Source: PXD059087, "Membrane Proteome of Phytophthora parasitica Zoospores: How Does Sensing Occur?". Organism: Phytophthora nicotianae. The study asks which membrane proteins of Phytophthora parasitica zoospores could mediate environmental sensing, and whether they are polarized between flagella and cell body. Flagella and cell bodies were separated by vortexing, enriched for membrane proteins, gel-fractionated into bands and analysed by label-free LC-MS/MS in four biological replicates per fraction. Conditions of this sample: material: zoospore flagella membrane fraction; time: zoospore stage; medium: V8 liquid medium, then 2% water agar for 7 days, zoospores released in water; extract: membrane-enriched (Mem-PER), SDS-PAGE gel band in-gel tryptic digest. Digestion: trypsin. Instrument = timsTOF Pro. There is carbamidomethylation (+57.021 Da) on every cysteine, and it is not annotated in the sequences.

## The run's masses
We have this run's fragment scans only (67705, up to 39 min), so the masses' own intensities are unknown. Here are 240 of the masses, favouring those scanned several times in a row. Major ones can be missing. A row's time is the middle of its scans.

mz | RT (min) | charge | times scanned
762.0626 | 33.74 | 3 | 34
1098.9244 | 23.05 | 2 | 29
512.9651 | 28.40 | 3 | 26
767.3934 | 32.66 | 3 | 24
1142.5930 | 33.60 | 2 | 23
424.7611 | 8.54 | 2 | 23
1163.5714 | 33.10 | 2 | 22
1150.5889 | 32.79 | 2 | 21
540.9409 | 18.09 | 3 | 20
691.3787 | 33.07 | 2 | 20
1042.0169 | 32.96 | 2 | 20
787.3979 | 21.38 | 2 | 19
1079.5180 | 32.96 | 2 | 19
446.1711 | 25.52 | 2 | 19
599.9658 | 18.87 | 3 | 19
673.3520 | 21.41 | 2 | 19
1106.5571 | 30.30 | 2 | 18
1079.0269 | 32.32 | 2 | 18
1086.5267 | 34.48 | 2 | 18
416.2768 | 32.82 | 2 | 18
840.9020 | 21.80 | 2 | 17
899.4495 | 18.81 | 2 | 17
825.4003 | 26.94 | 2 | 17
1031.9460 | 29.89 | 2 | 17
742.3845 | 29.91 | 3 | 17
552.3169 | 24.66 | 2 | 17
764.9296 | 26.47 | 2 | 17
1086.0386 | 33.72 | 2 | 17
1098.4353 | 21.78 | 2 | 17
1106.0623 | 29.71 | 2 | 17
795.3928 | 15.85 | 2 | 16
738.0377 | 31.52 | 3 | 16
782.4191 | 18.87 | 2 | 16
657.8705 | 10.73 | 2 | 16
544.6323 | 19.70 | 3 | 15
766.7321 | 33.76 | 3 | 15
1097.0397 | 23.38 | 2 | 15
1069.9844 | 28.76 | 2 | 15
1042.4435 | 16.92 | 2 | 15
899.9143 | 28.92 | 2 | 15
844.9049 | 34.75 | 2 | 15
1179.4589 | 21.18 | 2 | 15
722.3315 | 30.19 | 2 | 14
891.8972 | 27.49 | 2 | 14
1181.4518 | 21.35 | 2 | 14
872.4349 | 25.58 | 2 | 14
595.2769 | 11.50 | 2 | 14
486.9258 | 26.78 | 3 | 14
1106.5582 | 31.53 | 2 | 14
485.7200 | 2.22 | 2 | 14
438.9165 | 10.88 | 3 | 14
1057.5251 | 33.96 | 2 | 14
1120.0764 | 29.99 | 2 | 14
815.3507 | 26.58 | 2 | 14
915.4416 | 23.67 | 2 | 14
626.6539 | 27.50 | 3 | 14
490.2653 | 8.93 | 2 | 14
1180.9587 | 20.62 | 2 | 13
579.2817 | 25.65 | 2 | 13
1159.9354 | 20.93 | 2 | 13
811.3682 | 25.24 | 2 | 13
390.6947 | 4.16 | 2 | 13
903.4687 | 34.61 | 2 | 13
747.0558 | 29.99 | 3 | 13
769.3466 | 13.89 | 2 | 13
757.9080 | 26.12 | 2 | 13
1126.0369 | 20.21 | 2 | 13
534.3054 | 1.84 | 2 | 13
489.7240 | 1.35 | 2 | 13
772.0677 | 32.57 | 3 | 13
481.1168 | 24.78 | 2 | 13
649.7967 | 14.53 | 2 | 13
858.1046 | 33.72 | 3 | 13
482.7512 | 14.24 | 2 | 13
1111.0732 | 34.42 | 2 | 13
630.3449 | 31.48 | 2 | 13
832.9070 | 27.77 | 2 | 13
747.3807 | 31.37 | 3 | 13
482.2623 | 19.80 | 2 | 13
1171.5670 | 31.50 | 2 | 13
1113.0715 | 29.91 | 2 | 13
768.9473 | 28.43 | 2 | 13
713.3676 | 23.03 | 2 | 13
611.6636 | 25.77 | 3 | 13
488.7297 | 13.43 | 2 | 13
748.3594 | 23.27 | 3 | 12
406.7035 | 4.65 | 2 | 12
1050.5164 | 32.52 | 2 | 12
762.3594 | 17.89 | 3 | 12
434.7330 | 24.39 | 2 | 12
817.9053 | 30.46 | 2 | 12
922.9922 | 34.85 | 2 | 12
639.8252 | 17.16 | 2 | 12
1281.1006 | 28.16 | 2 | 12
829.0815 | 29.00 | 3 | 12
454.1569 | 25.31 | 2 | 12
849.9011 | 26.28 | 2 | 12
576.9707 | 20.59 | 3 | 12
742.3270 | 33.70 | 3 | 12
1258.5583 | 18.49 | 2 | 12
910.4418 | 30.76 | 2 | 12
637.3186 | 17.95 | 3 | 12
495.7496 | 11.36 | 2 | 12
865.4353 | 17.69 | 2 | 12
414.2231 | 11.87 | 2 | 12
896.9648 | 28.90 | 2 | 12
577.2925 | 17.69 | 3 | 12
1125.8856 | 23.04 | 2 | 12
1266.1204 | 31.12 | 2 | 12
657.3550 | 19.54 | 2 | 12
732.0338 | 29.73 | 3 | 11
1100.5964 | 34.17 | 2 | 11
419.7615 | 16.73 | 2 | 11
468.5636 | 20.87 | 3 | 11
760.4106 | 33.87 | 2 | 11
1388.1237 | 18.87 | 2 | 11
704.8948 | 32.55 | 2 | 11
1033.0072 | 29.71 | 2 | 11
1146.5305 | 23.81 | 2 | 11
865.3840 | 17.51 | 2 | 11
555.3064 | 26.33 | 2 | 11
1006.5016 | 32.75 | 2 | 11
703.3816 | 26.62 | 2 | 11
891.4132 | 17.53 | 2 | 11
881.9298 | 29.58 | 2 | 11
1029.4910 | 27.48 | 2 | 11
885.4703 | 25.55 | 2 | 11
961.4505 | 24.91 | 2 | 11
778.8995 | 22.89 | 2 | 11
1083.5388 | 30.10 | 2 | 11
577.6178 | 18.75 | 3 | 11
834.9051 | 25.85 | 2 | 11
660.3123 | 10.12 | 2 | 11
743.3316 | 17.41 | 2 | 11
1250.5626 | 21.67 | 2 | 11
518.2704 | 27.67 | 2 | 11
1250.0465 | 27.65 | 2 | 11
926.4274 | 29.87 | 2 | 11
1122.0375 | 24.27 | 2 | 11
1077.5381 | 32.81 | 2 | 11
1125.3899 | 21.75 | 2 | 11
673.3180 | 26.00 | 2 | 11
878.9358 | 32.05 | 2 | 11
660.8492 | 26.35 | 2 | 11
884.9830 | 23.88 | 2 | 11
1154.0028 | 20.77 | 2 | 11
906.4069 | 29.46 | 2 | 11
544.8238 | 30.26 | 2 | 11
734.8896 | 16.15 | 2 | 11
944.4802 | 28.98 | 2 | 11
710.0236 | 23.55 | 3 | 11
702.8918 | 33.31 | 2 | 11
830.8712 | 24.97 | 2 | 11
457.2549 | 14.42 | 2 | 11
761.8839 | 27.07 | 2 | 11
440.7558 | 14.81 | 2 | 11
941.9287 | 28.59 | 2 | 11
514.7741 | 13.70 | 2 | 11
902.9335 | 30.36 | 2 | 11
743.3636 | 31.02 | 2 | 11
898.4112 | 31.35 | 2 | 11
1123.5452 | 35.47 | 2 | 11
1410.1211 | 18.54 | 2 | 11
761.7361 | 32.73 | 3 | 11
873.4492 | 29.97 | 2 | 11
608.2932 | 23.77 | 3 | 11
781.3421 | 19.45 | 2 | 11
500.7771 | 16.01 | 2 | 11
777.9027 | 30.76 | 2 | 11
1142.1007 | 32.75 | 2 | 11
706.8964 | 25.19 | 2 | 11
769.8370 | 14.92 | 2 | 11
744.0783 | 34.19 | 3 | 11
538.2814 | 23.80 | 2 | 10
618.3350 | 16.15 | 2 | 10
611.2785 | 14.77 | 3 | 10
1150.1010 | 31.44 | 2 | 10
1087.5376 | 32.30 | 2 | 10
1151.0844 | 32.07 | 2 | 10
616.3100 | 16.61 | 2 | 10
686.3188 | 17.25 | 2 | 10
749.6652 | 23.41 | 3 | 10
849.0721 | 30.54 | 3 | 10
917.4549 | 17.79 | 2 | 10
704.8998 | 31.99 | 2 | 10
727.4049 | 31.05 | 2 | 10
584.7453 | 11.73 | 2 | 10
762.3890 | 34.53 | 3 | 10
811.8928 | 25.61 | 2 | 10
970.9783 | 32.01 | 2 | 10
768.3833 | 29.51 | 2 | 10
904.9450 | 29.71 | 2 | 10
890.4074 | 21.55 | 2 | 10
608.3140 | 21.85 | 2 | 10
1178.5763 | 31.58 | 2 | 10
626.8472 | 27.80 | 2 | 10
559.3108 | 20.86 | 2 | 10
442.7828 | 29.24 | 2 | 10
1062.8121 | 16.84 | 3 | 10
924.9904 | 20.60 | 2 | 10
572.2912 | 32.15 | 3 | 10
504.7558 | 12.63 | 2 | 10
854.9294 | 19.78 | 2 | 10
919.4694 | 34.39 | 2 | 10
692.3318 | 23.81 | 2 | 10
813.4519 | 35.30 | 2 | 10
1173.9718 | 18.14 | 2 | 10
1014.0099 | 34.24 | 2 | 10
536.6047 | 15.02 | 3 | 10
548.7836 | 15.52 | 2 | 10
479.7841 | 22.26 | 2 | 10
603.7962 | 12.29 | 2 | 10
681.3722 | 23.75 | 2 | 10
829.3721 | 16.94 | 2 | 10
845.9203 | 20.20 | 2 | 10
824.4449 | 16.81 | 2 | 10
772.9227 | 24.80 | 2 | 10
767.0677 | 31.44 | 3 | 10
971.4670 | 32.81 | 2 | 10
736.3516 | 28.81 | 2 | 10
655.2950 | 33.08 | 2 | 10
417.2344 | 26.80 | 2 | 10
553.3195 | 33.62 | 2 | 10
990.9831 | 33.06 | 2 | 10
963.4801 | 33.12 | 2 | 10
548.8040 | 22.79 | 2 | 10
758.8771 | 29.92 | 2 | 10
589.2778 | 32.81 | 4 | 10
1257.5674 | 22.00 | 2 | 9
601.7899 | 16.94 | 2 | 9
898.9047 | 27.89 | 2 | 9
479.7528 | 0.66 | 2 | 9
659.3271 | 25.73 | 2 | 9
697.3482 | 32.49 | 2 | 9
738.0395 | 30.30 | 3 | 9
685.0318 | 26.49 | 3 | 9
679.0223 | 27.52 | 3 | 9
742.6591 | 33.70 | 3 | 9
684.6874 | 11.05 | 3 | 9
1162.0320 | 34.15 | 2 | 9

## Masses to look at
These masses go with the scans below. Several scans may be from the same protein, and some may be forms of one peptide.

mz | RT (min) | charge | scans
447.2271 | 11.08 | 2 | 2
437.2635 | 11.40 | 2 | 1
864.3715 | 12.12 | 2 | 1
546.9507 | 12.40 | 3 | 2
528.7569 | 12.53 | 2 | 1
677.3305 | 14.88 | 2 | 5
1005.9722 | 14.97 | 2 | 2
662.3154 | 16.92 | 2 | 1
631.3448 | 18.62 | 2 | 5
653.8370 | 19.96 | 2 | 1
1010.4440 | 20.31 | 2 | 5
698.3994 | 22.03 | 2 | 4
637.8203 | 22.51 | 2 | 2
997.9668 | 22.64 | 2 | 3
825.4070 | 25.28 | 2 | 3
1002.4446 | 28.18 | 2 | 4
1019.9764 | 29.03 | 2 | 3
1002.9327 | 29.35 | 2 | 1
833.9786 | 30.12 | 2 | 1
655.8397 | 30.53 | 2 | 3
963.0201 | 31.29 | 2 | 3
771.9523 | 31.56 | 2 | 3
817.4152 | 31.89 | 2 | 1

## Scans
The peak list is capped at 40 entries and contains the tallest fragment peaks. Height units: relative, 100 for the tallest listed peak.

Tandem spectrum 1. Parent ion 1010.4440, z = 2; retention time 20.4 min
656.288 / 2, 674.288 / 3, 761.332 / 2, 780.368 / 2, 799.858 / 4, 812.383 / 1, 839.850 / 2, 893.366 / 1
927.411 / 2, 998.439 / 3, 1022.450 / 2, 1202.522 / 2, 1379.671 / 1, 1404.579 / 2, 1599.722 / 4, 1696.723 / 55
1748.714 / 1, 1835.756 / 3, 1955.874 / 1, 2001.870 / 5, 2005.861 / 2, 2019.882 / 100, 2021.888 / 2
Peptide matches:
#1 LASASDESGGFADM[Oxidation]QQFSR (90%)
From: Interferon-induced guanylate-binding protein 1 (AM587_10006263, A0A0W8D1T1)
Fragment ions:
  656.288 b7-H2O
  674.288 b7
  761.332 b8
  812.383 y6
  927.411 y7
  998.439 y8
  1022.450 b11
  1202.522 y10
  1748.714 y16
  1835.756 y17
  2019.882 precursor

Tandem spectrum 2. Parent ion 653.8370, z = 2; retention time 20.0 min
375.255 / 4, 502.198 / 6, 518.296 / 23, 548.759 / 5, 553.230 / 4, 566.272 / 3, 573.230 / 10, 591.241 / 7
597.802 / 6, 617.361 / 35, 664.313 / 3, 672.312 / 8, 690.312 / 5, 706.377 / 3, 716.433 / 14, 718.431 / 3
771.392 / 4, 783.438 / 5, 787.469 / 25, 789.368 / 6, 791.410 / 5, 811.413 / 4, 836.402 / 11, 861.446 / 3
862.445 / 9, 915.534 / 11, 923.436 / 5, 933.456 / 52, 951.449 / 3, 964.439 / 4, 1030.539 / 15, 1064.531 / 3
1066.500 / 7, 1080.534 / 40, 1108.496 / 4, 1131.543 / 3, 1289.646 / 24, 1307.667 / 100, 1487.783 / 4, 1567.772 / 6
Peptide matches:
#1 EFDQAVVGTVNK (99%)
From: Acetyl-coenzyme A synthetase (AM587_10008664, A0A0W8AXU8)
Fragment ions:
  502.198 b4-H2O
  518.296 y5
  573.230 b5-H2O
  591.241 b5
  617.361 y6
  672.312 b6-H2O
  690.312 b6
  716.433 y7
  787.469 y8
  789.368 b7
  915.534 y9
  1030.539 y10

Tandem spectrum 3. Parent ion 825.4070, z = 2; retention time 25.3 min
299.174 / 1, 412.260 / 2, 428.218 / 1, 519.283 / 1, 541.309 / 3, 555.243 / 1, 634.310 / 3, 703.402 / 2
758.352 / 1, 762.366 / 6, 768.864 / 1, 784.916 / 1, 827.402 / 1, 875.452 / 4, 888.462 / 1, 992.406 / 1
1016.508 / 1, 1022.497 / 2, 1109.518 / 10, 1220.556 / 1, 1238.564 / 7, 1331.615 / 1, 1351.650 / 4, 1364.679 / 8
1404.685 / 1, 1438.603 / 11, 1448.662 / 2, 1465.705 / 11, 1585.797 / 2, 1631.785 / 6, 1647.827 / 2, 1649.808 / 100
Peptide matches:
#1 IANLESM[Oxidation]LQDEAATK (99%)
From: Interferon-induced guanylate-binding protein 1 (AM587_10006263, A0A0W8D1T1)
Fragment ions:
  299.174 b3
  412.260 b4
  428.218 int(ANLE)
  519.283 y5
  541.309 b5
  634.310 y6
  758.352 b7-NH3
  762.366 y7
  768.864 y14(2+)
  875.452 y8
  888.462 b8
  1016.508 b9
  1022.497 y9
  1109.518 y10
  1220.556 y11-H2O
  1238.564 y11
  1331.615 b12
  1351.650 y12
  1448.662 y13-NH3
  1465.705 y13
  1649.808 precursor

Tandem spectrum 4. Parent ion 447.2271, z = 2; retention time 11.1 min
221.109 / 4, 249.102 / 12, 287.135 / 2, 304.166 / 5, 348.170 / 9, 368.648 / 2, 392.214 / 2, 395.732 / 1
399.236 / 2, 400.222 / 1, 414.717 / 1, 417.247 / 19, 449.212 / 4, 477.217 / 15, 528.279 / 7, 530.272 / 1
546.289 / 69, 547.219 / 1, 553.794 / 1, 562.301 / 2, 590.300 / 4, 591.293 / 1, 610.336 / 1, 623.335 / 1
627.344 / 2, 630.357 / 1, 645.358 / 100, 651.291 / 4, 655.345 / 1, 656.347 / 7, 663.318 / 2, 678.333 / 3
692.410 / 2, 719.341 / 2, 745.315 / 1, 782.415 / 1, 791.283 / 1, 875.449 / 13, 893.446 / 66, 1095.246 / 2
Peptide matches:
#1 [Gln->pyro-Glu]-QHVEIER (99%)
From: Interferon-induced guanylate-binding protein 1 (AM587_10006263, A0A0W8D1T1)
Fragment ions:
  221.109 a2
  249.102 b2
  287.135 y2-NH3
  304.166 y2
  348.170 b3
  399.236 y3-H2O
  400.222 y3-NH3
  417.247 y3
  477.217 b4
  528.279 y4-H2O
  546.289 y4
  562.301 a5
  590.300 b5
  627.344 y5-H2O
  645.358 y5
  719.341 b6
  782.415 y6

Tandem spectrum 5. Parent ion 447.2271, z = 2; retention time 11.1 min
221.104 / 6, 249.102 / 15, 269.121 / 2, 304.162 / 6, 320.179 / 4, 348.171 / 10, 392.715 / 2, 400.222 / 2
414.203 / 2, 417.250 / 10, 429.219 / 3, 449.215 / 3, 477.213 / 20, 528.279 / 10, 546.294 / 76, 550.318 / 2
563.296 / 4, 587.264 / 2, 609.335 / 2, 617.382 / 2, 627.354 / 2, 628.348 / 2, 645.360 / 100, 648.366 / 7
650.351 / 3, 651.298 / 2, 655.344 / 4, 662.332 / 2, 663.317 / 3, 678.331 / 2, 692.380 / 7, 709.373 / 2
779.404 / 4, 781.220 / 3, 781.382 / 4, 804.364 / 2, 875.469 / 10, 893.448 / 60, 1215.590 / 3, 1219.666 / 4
The same precursor as scan 4 and at about the same time. The peaks in common include that scan's b2, b3, b4, y2, y3, y4 and y5.
Peptide matches:
#1 [Gln->pyro-Glu]-QHVEIER (99%)
From: Interferon-induced guanylate-binding protein 1 (AM587_10006263, A0A0W8D1T1)
Fragment ions:
  221.104 a2
  249.102 b2
  304.162 y2
  320.179 a3
  348.171 b3
  400.222 y3-NH3
  417.250 y3
  477.213 b4
  528.279 y4-H2O
  546.294 y4
  627.354 y5-H2O
  645.360 y5

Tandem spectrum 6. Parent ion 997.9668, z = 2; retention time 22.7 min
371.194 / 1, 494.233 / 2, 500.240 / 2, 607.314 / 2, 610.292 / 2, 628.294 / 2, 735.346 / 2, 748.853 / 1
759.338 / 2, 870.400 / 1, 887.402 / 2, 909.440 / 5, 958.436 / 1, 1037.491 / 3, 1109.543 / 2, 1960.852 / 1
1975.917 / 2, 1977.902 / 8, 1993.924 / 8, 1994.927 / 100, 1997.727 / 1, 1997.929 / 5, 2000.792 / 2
Peptide matches:
#1 EQIEQMQAQSSQIMSEK (90%)
From: Interferon-induced guanylate-binding protein 1 (AM587_10006263, A0A0W8D1T1)
Fragment ions:
  371.194 b3
  494.233 y4
  500.240 b4
  607.314 y5
  610.292 b5-H2O
  628.294 b5
  759.338 b6
  887.402 b7
  909.440 y8
  958.436 b8
  1037.491 y9
  1994.927 precursor

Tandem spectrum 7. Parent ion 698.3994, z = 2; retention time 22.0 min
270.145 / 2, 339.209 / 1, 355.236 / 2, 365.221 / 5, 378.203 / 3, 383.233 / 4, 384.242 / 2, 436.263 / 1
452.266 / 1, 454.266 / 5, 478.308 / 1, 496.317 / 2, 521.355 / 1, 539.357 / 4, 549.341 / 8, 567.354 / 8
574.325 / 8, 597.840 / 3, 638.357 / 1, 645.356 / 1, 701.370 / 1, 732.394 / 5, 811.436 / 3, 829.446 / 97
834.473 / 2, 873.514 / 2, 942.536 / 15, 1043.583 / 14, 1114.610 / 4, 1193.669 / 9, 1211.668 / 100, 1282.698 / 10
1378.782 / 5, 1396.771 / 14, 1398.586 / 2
Peptide matches:
#1 LAPATLPSAPVSGSK (99%)
From: Uncharacterized protein (L914_05433, W2NPW0)
Fragment ions:
  270.145 int(PAT)
  378.203 y4
  383.233 int(PATL)
  436.263 b5-H2O
  454.266 b5
  539.357 a6
  549.341 b6-H2O
  567.354 b6
  574.325 y6
  645.356 y7
  732.394 y8
  811.436 y9-H2O
  829.446 y9
  942.536 y10
  1043.583 y11
  1114.610 y12
  1193.669 y13-H2O
  1211.668 y13
  1282.698 y14

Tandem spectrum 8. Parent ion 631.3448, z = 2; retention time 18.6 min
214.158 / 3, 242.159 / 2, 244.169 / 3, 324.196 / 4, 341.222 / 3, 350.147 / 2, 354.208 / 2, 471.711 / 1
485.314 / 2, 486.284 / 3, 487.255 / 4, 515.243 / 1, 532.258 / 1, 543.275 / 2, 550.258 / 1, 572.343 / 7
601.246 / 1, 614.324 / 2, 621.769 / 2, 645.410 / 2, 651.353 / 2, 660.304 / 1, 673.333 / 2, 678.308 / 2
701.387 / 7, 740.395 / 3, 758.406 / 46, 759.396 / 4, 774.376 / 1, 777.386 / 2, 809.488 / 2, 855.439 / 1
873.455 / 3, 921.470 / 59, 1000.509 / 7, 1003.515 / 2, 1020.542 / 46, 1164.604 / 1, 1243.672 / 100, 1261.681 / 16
Peptide matches:
#1 QIVYGESLQPK (99%)
From: Interferon-induced guanylate-binding protein 1 (AM587_10006263, A0A0W8D1T1)
Fragment ions:
  214.158 a2
  244.169 y2
  324.196 b3-NH3
  341.222 b3
  485.314 y4
  487.255 b4-NH3
  572.343 y5
  673.333 b6-NH3
  701.387 y6
  740.395 y7-H2O
  758.406 y7
  777.386 b7
  873.455 b8-NH3
  921.470 y8
  1000.509 b9-H2O
  1003.515 y9-NH3
  1020.542 y9
  1261.681 precursor

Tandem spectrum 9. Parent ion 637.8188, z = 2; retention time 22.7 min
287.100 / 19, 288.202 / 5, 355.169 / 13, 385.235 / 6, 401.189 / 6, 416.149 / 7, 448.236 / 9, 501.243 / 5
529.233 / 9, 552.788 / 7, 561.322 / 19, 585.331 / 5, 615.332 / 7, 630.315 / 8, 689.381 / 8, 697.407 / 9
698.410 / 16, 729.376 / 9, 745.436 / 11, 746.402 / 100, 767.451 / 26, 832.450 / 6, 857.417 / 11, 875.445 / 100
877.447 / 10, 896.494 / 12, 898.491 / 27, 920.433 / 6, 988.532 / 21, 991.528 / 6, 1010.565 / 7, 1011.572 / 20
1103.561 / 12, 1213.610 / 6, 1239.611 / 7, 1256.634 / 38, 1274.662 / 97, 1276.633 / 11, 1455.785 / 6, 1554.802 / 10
Peptide matches:
#1 GNDIEGQLCIR (99%)
From: Acetyl-coenzyme A synthetase (AM587_10008664, A0A0W8AXU8)
Fragment ions:
  287.100 b3
  288.202 y2
  448.236 y3
  529.233 b5
  561.322 y4
  689.381 y5
  729.376 y6-NH3
  746.402 y6
  875.445 y7
  988.532 y8
  1103.561 y9

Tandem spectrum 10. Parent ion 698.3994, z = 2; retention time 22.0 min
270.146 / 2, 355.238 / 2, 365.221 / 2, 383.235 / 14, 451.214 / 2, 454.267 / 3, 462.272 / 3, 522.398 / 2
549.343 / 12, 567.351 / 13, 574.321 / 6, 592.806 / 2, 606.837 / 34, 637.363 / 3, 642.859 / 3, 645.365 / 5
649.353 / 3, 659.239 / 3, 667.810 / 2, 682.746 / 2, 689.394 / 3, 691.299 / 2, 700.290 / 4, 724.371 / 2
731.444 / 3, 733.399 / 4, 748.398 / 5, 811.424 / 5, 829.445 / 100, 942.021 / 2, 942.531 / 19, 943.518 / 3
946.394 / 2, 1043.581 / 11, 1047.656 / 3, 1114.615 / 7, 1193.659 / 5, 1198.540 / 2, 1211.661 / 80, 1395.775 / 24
The same precursor as scan 7 and at about the same time. Recurring here: scan 7's b6, y6, y7, y9, y10, y11, y12 and y13.
Peptide matches:
#1 LAPATLPSAPVSGSK (99%)
From: Uncharacterized protein (L914_05433, W2NPW0)
Fragment ions:
  270.146 int(PAT)
  454.267 b5
  549.343 b6-H2O
  567.351 b6
  574.321 y6
  645.365 y7
  689.394 precursor-H2O(2+)
  811.424 y9-H2O
  829.445 y9
  942.531 y10
  1043.581 y11
  1114.615 y12
  1193.659 y13-H2O
  1211.661 y13

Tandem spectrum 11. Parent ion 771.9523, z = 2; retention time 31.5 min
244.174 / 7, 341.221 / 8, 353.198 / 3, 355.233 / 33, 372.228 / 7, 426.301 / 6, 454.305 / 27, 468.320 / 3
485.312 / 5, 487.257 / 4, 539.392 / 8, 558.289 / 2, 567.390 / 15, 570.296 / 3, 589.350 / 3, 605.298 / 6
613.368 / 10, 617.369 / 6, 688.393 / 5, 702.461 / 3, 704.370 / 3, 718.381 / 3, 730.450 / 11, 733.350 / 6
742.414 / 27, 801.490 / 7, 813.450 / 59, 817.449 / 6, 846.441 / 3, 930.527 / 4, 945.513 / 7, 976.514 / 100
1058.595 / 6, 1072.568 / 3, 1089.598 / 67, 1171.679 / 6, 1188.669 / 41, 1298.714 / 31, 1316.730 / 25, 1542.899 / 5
Peptide matches:
#1 LLQVLYAEQIQPK (99%)
From: Interferon-induced guanylate-binding protein 1 (AM587_10006263, A0A0W8D1T1)
Fragment ions:
  341.221 int(LQV)
  355.233 b3
  372.228 y3
  454.305 b4
  485.312 y4
  539.392 a5
  567.390 b5
  613.368 y5
  702.461 a6
  730.450 b6
  742.414 y6
  801.490 b7
  813.450 y7
  930.527 b8
  976.514 y8
  1058.595 b9
  1072.568 y9-NH3
  1089.598 y9
  1171.679 b10
  1188.669 y10
  1298.714 y11-H2O
  1316.730 y11
  1542.899 precursor

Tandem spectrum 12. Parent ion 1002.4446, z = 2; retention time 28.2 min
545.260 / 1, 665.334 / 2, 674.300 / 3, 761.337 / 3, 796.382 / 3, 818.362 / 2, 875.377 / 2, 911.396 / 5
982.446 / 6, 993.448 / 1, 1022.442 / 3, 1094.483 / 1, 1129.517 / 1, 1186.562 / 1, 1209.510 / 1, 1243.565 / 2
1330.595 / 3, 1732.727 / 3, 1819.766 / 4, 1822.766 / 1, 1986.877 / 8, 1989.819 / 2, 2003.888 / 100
Compared with scan 1, the neutral mass is about 16.00 Da lighter. The peaks in common include scan 1's b7, b8 and b11. Shifted by that mass: that scan's y6 to 796.382, y7 to 911.396, y8 to 982.446, y16 to 1732.727, y17 to 1819.766.
Peptide matches:
#1 LASASDESGGFADMQQFSR (99%)
From: Interferon-induced guanylate-binding protein 1 (AM587_10006263, A0A0W8D1T1)
Fragment ions:
  545.260 b6
  665.334 y5
  674.300 b7
  761.337 b8
  796.382 y6
  818.362 b9
  875.377 b10
  911.396 y7
  982.446 y8
  993.448 precursor-H2O(2+)
  1022.442 b11
  1129.517 y9
  1243.565 y11
  1330.595 y12
  1732.727 y16
  1819.766 y17
  2003.888 precursor

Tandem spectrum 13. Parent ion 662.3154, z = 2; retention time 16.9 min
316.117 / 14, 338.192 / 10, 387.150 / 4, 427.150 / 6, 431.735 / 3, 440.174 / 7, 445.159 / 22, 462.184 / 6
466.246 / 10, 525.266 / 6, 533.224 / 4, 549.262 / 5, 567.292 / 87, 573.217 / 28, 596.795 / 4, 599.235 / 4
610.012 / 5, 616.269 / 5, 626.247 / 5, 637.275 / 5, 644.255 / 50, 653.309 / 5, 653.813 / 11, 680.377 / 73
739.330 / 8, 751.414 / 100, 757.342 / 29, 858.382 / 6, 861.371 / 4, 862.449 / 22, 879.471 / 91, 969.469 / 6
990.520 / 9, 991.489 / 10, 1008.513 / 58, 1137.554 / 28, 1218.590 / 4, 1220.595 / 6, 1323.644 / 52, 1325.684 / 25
Peptide matches:
#1 DAEEQAITQYR (99%)
From: Interferon-induced guanylate-binding protein 1 (AM587_10006263, A0A0W8D1T1)
Fragment ions:
  316.117 b3
  387.150 int(EEQ)
  427.150 b4-H2O
  445.159 b4
  466.246 y3
  567.292 y4
  573.217 b5
  626.247 b6-H2O
  644.255 b6
  653.309 precursor-H2O(2+)
  653.813 precursor-NH3(2+)
  680.377 y5
  739.330 b7-H2O
  751.414 y6
  757.342 b7
  858.382 b8
  862.449 y7-NH3
  879.471 y7
  990.520 y8-H2O
  991.489 y8-NH3
  1008.513 y8
  1137.554 y9

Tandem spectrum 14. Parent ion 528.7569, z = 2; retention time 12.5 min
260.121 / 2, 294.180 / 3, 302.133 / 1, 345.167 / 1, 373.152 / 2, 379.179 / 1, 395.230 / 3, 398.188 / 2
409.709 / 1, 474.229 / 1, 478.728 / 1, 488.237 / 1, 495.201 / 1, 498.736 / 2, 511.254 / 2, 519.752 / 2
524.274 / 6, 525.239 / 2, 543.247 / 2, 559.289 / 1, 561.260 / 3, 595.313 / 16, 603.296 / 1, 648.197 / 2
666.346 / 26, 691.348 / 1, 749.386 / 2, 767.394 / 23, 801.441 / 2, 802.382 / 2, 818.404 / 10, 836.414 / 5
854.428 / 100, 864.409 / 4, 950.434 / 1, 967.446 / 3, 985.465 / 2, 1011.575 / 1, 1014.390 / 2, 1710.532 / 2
Peptide matches:
#1 AMSTAAETFK (99%)
From: Interferon-induced guanylate-binding protein 1 (AM587_10006263, A0A0W8D1T1)
Fragment ions:
  294.180 y2
  302.133 int(AET)
  373.152 b4-H2O
  395.230 y3
  519.752 precursor-H2O(2+)
  524.274 y4
  595.313 y5
  666.346 y6
  749.386 y7-H2O
  767.394 y7
  836.414 y8-H2O
  854.428 y8
  967.446 y9-H2O
  985.465 y9

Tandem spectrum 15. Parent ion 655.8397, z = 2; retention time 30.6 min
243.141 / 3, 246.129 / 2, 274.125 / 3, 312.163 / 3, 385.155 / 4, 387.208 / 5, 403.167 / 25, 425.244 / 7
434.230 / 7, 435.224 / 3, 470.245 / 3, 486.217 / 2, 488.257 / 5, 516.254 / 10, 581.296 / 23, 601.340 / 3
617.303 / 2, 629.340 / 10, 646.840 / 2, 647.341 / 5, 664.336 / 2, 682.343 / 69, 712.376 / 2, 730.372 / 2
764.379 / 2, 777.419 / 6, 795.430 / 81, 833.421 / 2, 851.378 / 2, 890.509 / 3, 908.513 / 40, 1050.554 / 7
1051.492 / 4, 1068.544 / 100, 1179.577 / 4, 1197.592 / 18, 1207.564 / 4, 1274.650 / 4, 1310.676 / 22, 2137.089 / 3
Peptide matches:
#1 LECLLTFSEAK (99%)
From: Interferon-induced guanylate-binding protein 1 (AM587_10006263, A0A0W8D1T1)
Fragment ions:
  246.129 int(CL-CO)
  274.125 int(CL)
  385.155 b3-H2O
  387.208 int(CLL)
  403.167 b3
  434.230 y4
  488.257 a4
  516.254 b4
  581.296 y5
  601.340 a5
  629.340 b5
  646.840 precursor-H2O(2+)
  664.336 y6-H2O
  682.343 y6
  712.376 b6-H2O
  777.419 y7-H2O
  795.430 y7
  890.509 y8-H2O
  908.513 y8
  1068.544 y9
  1179.577 y10-H2O
  1197.592 y10
  1310.676 precursor

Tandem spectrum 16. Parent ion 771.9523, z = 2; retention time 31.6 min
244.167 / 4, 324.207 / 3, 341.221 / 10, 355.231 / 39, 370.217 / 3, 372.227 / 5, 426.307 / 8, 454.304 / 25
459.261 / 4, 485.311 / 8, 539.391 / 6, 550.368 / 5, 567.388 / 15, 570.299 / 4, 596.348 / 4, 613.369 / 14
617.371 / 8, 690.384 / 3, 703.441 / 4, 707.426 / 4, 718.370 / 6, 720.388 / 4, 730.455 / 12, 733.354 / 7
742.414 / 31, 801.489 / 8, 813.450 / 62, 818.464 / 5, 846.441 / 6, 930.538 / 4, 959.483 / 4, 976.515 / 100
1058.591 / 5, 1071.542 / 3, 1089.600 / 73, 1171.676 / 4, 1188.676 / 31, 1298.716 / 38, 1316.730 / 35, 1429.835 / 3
The same precursor as scan 11 and at about the same time. Shared peaks include scan 11's y4, y5, y6, y7, y8, y9, y10 and y11.
Peptide matches:
#1 LLQVLYAEQIQPK (99%)
From: Interferon-induced guanylate-binding protein 1 (AM587_10006263, A0A0W8D1T1)
Fragment ions:
  244.167 y2
  341.221 int(LQV)
  355.231 b3
  372.227 y3
  426.307 a4
  454.304 b4
  485.311 y4
  539.391 a5
  550.368 b5-NH3
  567.388 b5
  596.348 y5-NH3
  613.369 y5
  730.455 b6
  742.414 y6
  801.489 b7
  813.450 y7
  930.538 b8
  959.483 y8-NH3
  976.515 y8
  1058.591 b9
  1089.600 y9
  1171.676 b10
  1188.676 y10
  1298.716 y11-H2O
  1316.730 y11

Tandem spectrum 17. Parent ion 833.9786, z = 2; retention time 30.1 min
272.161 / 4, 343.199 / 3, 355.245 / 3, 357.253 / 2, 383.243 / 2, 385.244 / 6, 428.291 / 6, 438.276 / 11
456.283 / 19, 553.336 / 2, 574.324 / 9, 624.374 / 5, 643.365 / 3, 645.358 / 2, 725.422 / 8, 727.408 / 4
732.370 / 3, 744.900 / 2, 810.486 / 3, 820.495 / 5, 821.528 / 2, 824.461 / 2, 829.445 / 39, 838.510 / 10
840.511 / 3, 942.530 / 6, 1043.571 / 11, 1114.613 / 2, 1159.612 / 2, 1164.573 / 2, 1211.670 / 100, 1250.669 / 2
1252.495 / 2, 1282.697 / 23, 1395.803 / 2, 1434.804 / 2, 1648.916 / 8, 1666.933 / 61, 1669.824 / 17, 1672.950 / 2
Against scan 7, this peptide measures about 271.16 Da heavier. Shared peaks include that scan's y6, y7, y9, y10, y11, y12, y13 and y14. Moved by the same mass: that scan's b5 to 725.422 (b8 here), b6 to 838.510 (b9 here).
Peptide matches:
#1 TLGLAPATLPSAPVSGSK (99%)
From: Uncharacterized protein (L914_05433, W2NPW0)
Fragment ions:
  272.161 b3
  357.253 a4
  385.244 b4
  428.291 a5
  438.276 b5-H2O
  456.283 b5
  553.336 b6
  574.324 y6
  624.374 b7
  645.358 y7
  725.422 b8
  820.495 b9-H2O
  829.445 y9
  838.510 b9
  942.530 y10
  1043.571 y11
  1114.613 y12
  1211.670 y13
  1282.697 y14
  1434.804 y16-H2O
  1666.933 precursor

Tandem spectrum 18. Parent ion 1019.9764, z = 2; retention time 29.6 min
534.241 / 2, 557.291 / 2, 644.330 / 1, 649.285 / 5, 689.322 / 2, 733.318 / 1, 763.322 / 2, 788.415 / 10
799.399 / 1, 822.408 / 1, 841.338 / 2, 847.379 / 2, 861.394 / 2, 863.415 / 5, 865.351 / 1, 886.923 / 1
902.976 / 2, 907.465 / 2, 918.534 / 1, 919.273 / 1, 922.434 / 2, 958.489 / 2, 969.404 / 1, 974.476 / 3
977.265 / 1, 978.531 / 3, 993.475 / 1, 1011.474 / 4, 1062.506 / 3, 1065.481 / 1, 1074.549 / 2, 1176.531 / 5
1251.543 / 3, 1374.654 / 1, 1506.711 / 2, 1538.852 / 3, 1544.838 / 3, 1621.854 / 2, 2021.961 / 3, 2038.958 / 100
Peptide matches:
#1 LSDAFDTLDSGEPNESTLK (60%)
From: ATP-binding Cassette (ABC) Superfamily (AM587_10008440, W2JD00), if the peptide is right
Fragment ions:
  649.285 b6
  788.415 y7
  863.415 b8
  974.476 y9
  1011.474 precursor-NH3(2+)
  1065.481 b10
  1176.531 y11
  1251.543 b12
  2038.958 precursor

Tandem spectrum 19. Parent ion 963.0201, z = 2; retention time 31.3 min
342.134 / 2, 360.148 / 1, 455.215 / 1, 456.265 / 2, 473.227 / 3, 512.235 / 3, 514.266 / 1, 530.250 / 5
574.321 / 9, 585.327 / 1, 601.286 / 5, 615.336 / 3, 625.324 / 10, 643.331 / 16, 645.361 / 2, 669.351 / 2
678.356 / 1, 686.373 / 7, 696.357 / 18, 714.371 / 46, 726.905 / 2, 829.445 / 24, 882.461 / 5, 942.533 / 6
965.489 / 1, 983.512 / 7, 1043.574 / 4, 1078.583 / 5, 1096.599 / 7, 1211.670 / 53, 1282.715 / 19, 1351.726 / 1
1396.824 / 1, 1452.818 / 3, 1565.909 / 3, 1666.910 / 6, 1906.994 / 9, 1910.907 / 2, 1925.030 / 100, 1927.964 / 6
Against scan 17, the neutral mass is about 258.08 Da heavier. The peaks in common include that scan's y6, y7, y9, y10, y11, y13 and y14. Moved by the same mass: scan 17's b3 to 530.250 (b5 here), b4 to 643.331 (b6 here), b5 to 714.371 (b7 here), b7 to 882.461 (b9 here), b8 to 983.512 (b10 here).
Peptide matches:
#1 EETLGLAPATLPSAPVSGSK (99%)
From: Uncharacterized protein (L914_05433, W2NPW0)
Fragment ions:
  342.134 b3-H2O
  360.148 b3
  455.215 b4-H2O
  473.227 b4
  512.235 b5-H2O
  530.250 b5
  574.321 y6
  615.336 a6
  625.324 b6-H2O
  643.331 b6
  645.361 y7
  686.373 a7
  696.357 b7-H2O
  714.371 b7
  726.905 y16(2+)
  829.445 y9
  882.461 b9
  942.533 y10
  965.489 b10-H2O
  983.512 b10
  1043.574 y11
  1078.583 b11-H2O
  1096.599 b11
  1211.670 y13
  1282.715 y14
  1351.726 b14
  1452.818 y16
  1565.909 y17
  1925.030 precursor

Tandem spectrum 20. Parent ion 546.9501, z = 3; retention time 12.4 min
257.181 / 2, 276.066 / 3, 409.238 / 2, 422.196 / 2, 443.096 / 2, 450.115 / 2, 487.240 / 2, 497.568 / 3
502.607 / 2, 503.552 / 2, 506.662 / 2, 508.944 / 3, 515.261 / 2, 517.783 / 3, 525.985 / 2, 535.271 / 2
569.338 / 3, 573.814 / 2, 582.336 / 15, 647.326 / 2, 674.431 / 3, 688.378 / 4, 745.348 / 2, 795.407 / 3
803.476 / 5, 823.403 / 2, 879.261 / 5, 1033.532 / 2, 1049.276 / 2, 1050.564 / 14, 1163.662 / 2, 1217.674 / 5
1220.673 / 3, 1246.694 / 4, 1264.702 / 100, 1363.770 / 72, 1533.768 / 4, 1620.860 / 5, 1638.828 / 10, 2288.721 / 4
Peptide matches:
#1 DCVTLVRPVHDEAK (90%)
From: Interferon-induced guanylate-binding protein 1 (AM587_10006263, A0A0W8D1T1)
Fragment ions:
  276.066 b2
  573.814 y10-NH3(2+)
  582.336 y10(2+)
  795.407 y7
  1033.532 y9-NH3
  1050.564 y9
  1163.662 y10
  1246.694 y11-H2O
  1264.702 y11
  1363.770 y12
  1638.828 precursor

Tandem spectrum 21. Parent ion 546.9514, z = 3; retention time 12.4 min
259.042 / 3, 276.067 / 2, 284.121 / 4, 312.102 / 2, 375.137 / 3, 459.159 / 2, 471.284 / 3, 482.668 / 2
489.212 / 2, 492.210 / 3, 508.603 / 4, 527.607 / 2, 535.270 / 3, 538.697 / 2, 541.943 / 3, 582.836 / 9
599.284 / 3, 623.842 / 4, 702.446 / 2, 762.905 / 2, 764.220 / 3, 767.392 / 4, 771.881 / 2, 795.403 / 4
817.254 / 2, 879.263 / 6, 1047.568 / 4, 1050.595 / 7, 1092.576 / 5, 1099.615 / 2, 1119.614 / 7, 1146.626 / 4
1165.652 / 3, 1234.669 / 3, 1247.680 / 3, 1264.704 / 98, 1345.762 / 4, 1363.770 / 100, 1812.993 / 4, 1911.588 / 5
The same precursor as scan 20 and at about the same time. Recurring here: that scan's b2, y7, y11 and y12.
Peptide matches:
#1 DCVTLVRPVHDEAK (90%)
From: Interferon-induced guanylate-binding protein 1 (AM587_10006263, A0A0W8D1T1)
Fragment ions:
  276.067 b2
  375.137 b3
  599.284 y5
  623.842 y11-H2O(2+)
  795.403 y7
  1050.595 y9
  1146.626 y10-NH3
  1247.680 y11-NH3
  1264.704 y11
  1345.762 y12-H2O
  1363.770 y12

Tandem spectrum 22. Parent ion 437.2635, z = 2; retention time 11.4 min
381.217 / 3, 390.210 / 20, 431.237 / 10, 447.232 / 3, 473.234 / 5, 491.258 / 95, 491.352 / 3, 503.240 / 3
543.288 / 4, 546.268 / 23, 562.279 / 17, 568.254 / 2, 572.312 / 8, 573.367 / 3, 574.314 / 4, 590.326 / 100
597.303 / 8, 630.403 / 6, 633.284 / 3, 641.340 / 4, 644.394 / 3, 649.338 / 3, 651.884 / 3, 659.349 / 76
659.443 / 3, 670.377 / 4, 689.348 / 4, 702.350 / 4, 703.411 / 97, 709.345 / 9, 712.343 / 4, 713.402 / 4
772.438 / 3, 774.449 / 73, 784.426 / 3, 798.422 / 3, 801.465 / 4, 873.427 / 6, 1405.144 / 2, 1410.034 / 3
Peptide matches: none found

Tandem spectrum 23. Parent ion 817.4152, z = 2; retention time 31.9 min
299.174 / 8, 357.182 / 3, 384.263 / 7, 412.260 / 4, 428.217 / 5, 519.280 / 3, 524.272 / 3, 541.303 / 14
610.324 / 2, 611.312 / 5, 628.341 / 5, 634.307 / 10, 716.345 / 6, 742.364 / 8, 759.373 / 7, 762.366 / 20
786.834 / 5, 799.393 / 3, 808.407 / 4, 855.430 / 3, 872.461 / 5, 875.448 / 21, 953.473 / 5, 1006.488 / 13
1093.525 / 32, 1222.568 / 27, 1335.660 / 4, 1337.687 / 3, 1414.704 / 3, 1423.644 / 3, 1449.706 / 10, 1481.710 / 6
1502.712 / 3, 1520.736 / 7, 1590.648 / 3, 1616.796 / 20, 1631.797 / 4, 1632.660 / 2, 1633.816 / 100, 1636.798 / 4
Relative to scan 3, this peptide measures about 15.98 Da lighter. Recurring here: that scan's b3, b4, b5, y5, y6, y7 and y8. Moved by the same mass: that scan's b8 to 872.461, y10 to 1093.525, y11 to 1222.568, y12 to 1335.660, y13 to 1449.706.
Peptide matches:
#1 IANLESMLQDEAATK (99%)
From: Interferon-induced guanylate-binding protein 1 (AM587_10006263, A0A0W8D1T1)
Fragment ions:
  299.174 b3
  357.182 int(NLE)
  384.263 a4
  412.260 b4
  428.217 int(ANLE)
  519.280 y5
  524.272 b5-NH3
  541.303 b5
  610.324 b6-H2O
  611.312 b6-NH3
  628.341 b6
  634.307 y6
  716.345 y13-H2O(2+)
  759.373 b7
  762.366 y7
  808.407 precursor-H2O(2+)
  855.430 b8-NH3
  872.461 b8
  875.448 y8
  1006.488 y9
  1093.525 y10
  1222.568 y11
  1335.660 y12
  1449.706 y13
  1502.712 y14-H2O
  1520.736 y14
  1633.816 precursor

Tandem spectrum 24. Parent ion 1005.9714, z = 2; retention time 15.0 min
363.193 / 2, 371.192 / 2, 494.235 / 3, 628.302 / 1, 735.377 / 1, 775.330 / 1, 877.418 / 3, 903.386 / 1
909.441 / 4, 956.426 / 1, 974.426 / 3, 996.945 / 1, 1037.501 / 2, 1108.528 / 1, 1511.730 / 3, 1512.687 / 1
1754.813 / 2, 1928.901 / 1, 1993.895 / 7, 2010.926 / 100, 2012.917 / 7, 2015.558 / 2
Against scan 6, this peptide measures about 16.01 Da heavier. The peaks in common include that scan's b3, b5, y4, y8 and y9. Moved by the same mass: scan 6's b6 to 775.330, b8 to 974.426.
Peptide matches:
#1 EQIEQM[Oxidation]QAQSSQIMSEK (99%)
From: Interferon-induced guanylate-binding protein 1 (AM587_10006263, A0A0W8D1T1)
Fragment ions:
  363.193 y3
  371.192 b3
  494.235 y4
  628.302 b5
  735.377 y6
  775.330 b6
  877.418 y15(2+)
  903.386 b7
  909.441 y8
  956.426 b8-H2O
  974.426 b8
  996.945 precursor-H2O(2+)
  1037.501 y9
  1108.528 y10
  2010.926 precursor

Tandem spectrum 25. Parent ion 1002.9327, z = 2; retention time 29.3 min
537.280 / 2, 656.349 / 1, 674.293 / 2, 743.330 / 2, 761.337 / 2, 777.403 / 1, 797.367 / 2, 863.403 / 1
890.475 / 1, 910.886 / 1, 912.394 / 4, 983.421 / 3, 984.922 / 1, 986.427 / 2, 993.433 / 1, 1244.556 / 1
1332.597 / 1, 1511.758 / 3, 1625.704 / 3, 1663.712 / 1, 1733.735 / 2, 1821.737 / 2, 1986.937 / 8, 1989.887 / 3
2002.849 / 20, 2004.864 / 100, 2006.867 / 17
Relative to scan 12, the neutral mass is about 0.98 Da heavier. Shared peaks include scan 12's b7 and b8. Moved by the same mass: that scan's y6 to 797.367, y8 to 983.421, y11 to 1244.556, y16 to 1733.735.
Peptide matches:
#1 LASASDESGGFADMQ[Deamidated]QFSR (80%)
#2 LASASDESGGFADMQQ[Deamidated]FSR (5%)
From: Interferon-induced guanylate-binding protein 1 (AM587_10006263, A0A0W8D1T1)
Fragment ions for the leading candidate:
  537.280 y4
  674.293 b7
  743.330 b8-H2O
  761.337 b8
  797.367 y6
  910.886 y17(2+)
  912.394 y7
  983.421 y8
  1244.556 y11
  1733.735 y16
  2004.864 precursor

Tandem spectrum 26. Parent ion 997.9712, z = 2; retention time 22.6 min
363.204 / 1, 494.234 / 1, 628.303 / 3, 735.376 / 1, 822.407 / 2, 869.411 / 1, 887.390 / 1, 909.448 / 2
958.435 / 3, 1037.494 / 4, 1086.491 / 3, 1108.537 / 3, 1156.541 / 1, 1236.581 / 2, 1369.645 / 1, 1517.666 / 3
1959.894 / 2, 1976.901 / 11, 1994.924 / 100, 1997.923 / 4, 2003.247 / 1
The same precursor as scan 6 and at about the same time. Shared peaks include scan 6's b5, b7, b8, y4, y8 and y9.
Peptide matches:
#1 EQIEQMQAQSSQIMSEK (99%)
From: Interferon-induced guanylate-binding protein 1 (AM587_10006263, A0A0W8D1T1)
Fragment ions:
  494.234 y4
  628.303 b5
  735.376 y6
  822.407 y7
  869.411 y15(2+)
  887.390 b7
  909.448 y8
  958.435 b8
  1037.494 y9
  1086.491 b9
  1108.537 y10
  1236.581 y11
  1994.924 precursor

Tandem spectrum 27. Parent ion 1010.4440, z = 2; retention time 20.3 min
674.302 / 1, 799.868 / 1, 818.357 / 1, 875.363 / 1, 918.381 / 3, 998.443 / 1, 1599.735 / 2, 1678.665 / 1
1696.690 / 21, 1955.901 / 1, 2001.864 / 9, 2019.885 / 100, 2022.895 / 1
Compared with scan 12, this peptide measures about 16.00 Da heavier. Shared peaks include scan 12's b7 and b9. Moved by the same mass: that scan's y8 to 998.443.
Peptide matches:
#1 LASASDESGGFADM[Oxidation]QQFSR (90%)
From: Interferon-induced guanylate-binding protein 1 (AM587_10006263, A0A0W8D1T1)
Fragment ions:
  674.302 b7
  818.357 b9
  918.381 y17(2+)
  998.443 y8
  2019.885 precursor

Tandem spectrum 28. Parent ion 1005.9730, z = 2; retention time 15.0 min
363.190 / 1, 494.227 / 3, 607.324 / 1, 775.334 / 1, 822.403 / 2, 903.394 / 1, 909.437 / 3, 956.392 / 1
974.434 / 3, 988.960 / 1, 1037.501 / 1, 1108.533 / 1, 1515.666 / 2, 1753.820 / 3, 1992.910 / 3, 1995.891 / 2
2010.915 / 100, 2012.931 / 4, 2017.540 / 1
Same precursor as scan 24 and at about the same time. Shared peaks include that scan's b6, b7, b8, y3, y4, y8, y9 and y10.
Peptide matches:
#1 EQIEQM[Oxidation]QAQSSQIMSEK (90%)
From: Interferon-induced guanylate-binding protein 1 (AM587_10006263, A0A0W8D1T1)
Fragment ions:
  363.190 y3
  494.227 y4
  607.324 y5
  775.334 b6
  822.403 y7
  903.394 b7
  909.437 y8
  974.434 b8
  1037.501 y9
  1108.533 y10
  1753.820 y15
  2010.915 precursor

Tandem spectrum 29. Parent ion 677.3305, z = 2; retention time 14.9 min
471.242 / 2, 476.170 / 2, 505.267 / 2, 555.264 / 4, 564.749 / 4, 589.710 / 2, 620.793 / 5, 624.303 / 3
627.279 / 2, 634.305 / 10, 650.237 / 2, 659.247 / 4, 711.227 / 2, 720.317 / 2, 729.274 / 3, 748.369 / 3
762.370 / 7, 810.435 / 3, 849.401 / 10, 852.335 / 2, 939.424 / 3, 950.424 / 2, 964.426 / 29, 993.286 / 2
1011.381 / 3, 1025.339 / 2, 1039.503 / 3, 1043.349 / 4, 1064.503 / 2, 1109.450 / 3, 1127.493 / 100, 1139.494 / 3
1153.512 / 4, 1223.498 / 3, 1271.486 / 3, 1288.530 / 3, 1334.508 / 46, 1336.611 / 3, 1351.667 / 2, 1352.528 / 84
Peptide matches:
#1 LIYN[Deamidated]SQGSVDEK (99%)
From: Interferon-induced guanylate-binding protein 1 (AM587_10006263, A0A0W8D1T1)
Fragment ions:
  505.267 b4
  620.793 y11(2+)
  634.305 y6
  762.370 y7
  849.401 y8
  964.426 y9
  1127.493 y10

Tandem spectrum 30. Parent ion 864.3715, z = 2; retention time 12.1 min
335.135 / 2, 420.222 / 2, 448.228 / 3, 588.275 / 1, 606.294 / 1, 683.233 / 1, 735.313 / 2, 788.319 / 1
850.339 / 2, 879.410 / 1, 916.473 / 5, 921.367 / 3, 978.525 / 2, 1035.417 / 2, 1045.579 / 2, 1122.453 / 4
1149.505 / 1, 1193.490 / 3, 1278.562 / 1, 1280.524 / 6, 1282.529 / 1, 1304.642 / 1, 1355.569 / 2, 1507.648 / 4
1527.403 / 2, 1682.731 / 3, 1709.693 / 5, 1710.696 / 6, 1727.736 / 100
Peptide matches:
#1 YGNISASNADCEEAAR (99%)
From: ATP-binding Cassette (ABC) Superfamily (AM587_10008440, W2JD00)
Fragment ions:
  335.135 b3
  588.275 b6-H2O
  606.294 b6
  735.313 y6
  850.339 y7
  921.367 y8
  1035.417 y9
  1122.453 y10
  1193.490 y11
  1280.524 y12
  1507.648 y14
  1727.736 precursor

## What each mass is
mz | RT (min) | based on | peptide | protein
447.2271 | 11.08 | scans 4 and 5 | [Gln->pyro-Glu]-QHVEIER | Interferon-induced guanylate-binding protein 1 (A0A0W8D1T1)
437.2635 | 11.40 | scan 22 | unknown | -
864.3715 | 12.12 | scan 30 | YGNISASNADCEEAAR | ATP-binding Cassette (ABC) Superfamily (W2JD00)
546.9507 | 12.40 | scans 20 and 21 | DCVTLVRPVHDEAK | Interferon-induced guanylate-binding protein 1 (A0A0W8D1T1)
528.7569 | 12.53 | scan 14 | AMSTAAETFK | Interferon-induced guanylate-binding protein 1 (A0A0W8D1T1)
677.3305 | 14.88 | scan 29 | LIYN[Deamidated]SQGSVDEK | Interferon-induced guanylate-binding protein 1 (A0A0W8D1T1)
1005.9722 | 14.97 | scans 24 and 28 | EQIEQM[Oxidation]QAQSSQIMSEK | Interferon-induced guanylate-binding protein 1 (A0A0W8D1T1)
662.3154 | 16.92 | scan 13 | DAEEQAITQYR | Interferon-induced guanylate-binding protein 1 (A0A0W8D1T1)
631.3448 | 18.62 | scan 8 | QIVYGESLQPK | Interferon-induced guanylate-binding protein 1 (A0A0W8D1T1)
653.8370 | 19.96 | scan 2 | EFDQAVVGTVNK | Acetyl-coenzyme A synthetase (A0A0W8AXU8)
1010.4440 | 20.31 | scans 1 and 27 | LASASDESGGFADM[Oxidation]QQFSR | Interferon-induced guanylate-binding protein 1 (A0A0W8D1T1)
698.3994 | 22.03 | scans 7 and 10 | LAPATLPSAPVSGSK | Uncharacterized protein (W2NPW0)
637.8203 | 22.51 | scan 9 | GNDIEGQLCIR | Acetyl-coenzyme A synthetase (A0A0W8AXU8)
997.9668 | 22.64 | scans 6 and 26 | EQIEQMQAQSSQIMSEK | Interferon-induced guanylate-binding protein 1 (A0A0W8D1T1)
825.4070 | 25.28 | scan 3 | IANLESM[Oxidation]LQDEAATK | Interferon-induced guanylate-binding protein 1 (A0A0W8D1T1)
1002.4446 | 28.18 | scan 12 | LASASDESGGFADMQQFSR | Interferon-induced guanylate-binding protein 1 (A0A0W8D1T1)
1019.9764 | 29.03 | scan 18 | LSDAFDTLDSGEPNESTLK (uncertain) | ATP-binding Cassette (ABC) Superfamily (W2JD00), if the peptide is right
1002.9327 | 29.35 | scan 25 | LASASDESGGFADMQ[Deamidated]QFSR (site uncertain) | Interferon-induced guanylate-binding protein 1 (A0A0W8D1T1)
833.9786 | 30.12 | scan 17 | TLGLAPATLPSAPVSGSK | Uncharacterized protein (W2NPW0)
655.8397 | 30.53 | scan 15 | LECLLTFSEAK | Interferon-induced guanylate-binding protein 1 (A0A0W8D1T1)
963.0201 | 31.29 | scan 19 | EETLGLAPATLPSAPVSGSK | Uncharacterized protein (W2NPW0)
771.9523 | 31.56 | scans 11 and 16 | LLQVLYAEQIQPK | Interferon-induced guanylate-binding protein 1 (A0A0W8D1T1)
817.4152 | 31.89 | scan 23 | IANLESMLQDEAATK | Interferon-induced guanylate-binding protein 1 (A0A0W8D1T1)

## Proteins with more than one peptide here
- Scans 1, 3, 4, 5, 6, 8, 11, 12, 13, 14, 15, 16, 20, 21, 23, 24, 25, 26, 27, 28 and 29: 11 peptides of Interferon-induced guanylate-binding protein 1 (AM587_10006263, A0A0W8D1T1). These scans cover residues 129-140, 235-248, 273-283, 329-338, 359-369, 410-441, 460-470, 516-532 and 546-567 of its 630 residues.
- Scans 2 and 9: 2 peptides of Acetyl-coenzyme A synthetase (AM587_10008664, A0A0W8AXU8). These scans cover residues 59-70 and 463-473 of its 660 residues.
- Scans 7, 10, 17 and 19: 3 peptides of Uncharacterized protein (L914_05433, W2NPW0). These scans cover residues 41-60 of its 86 residues.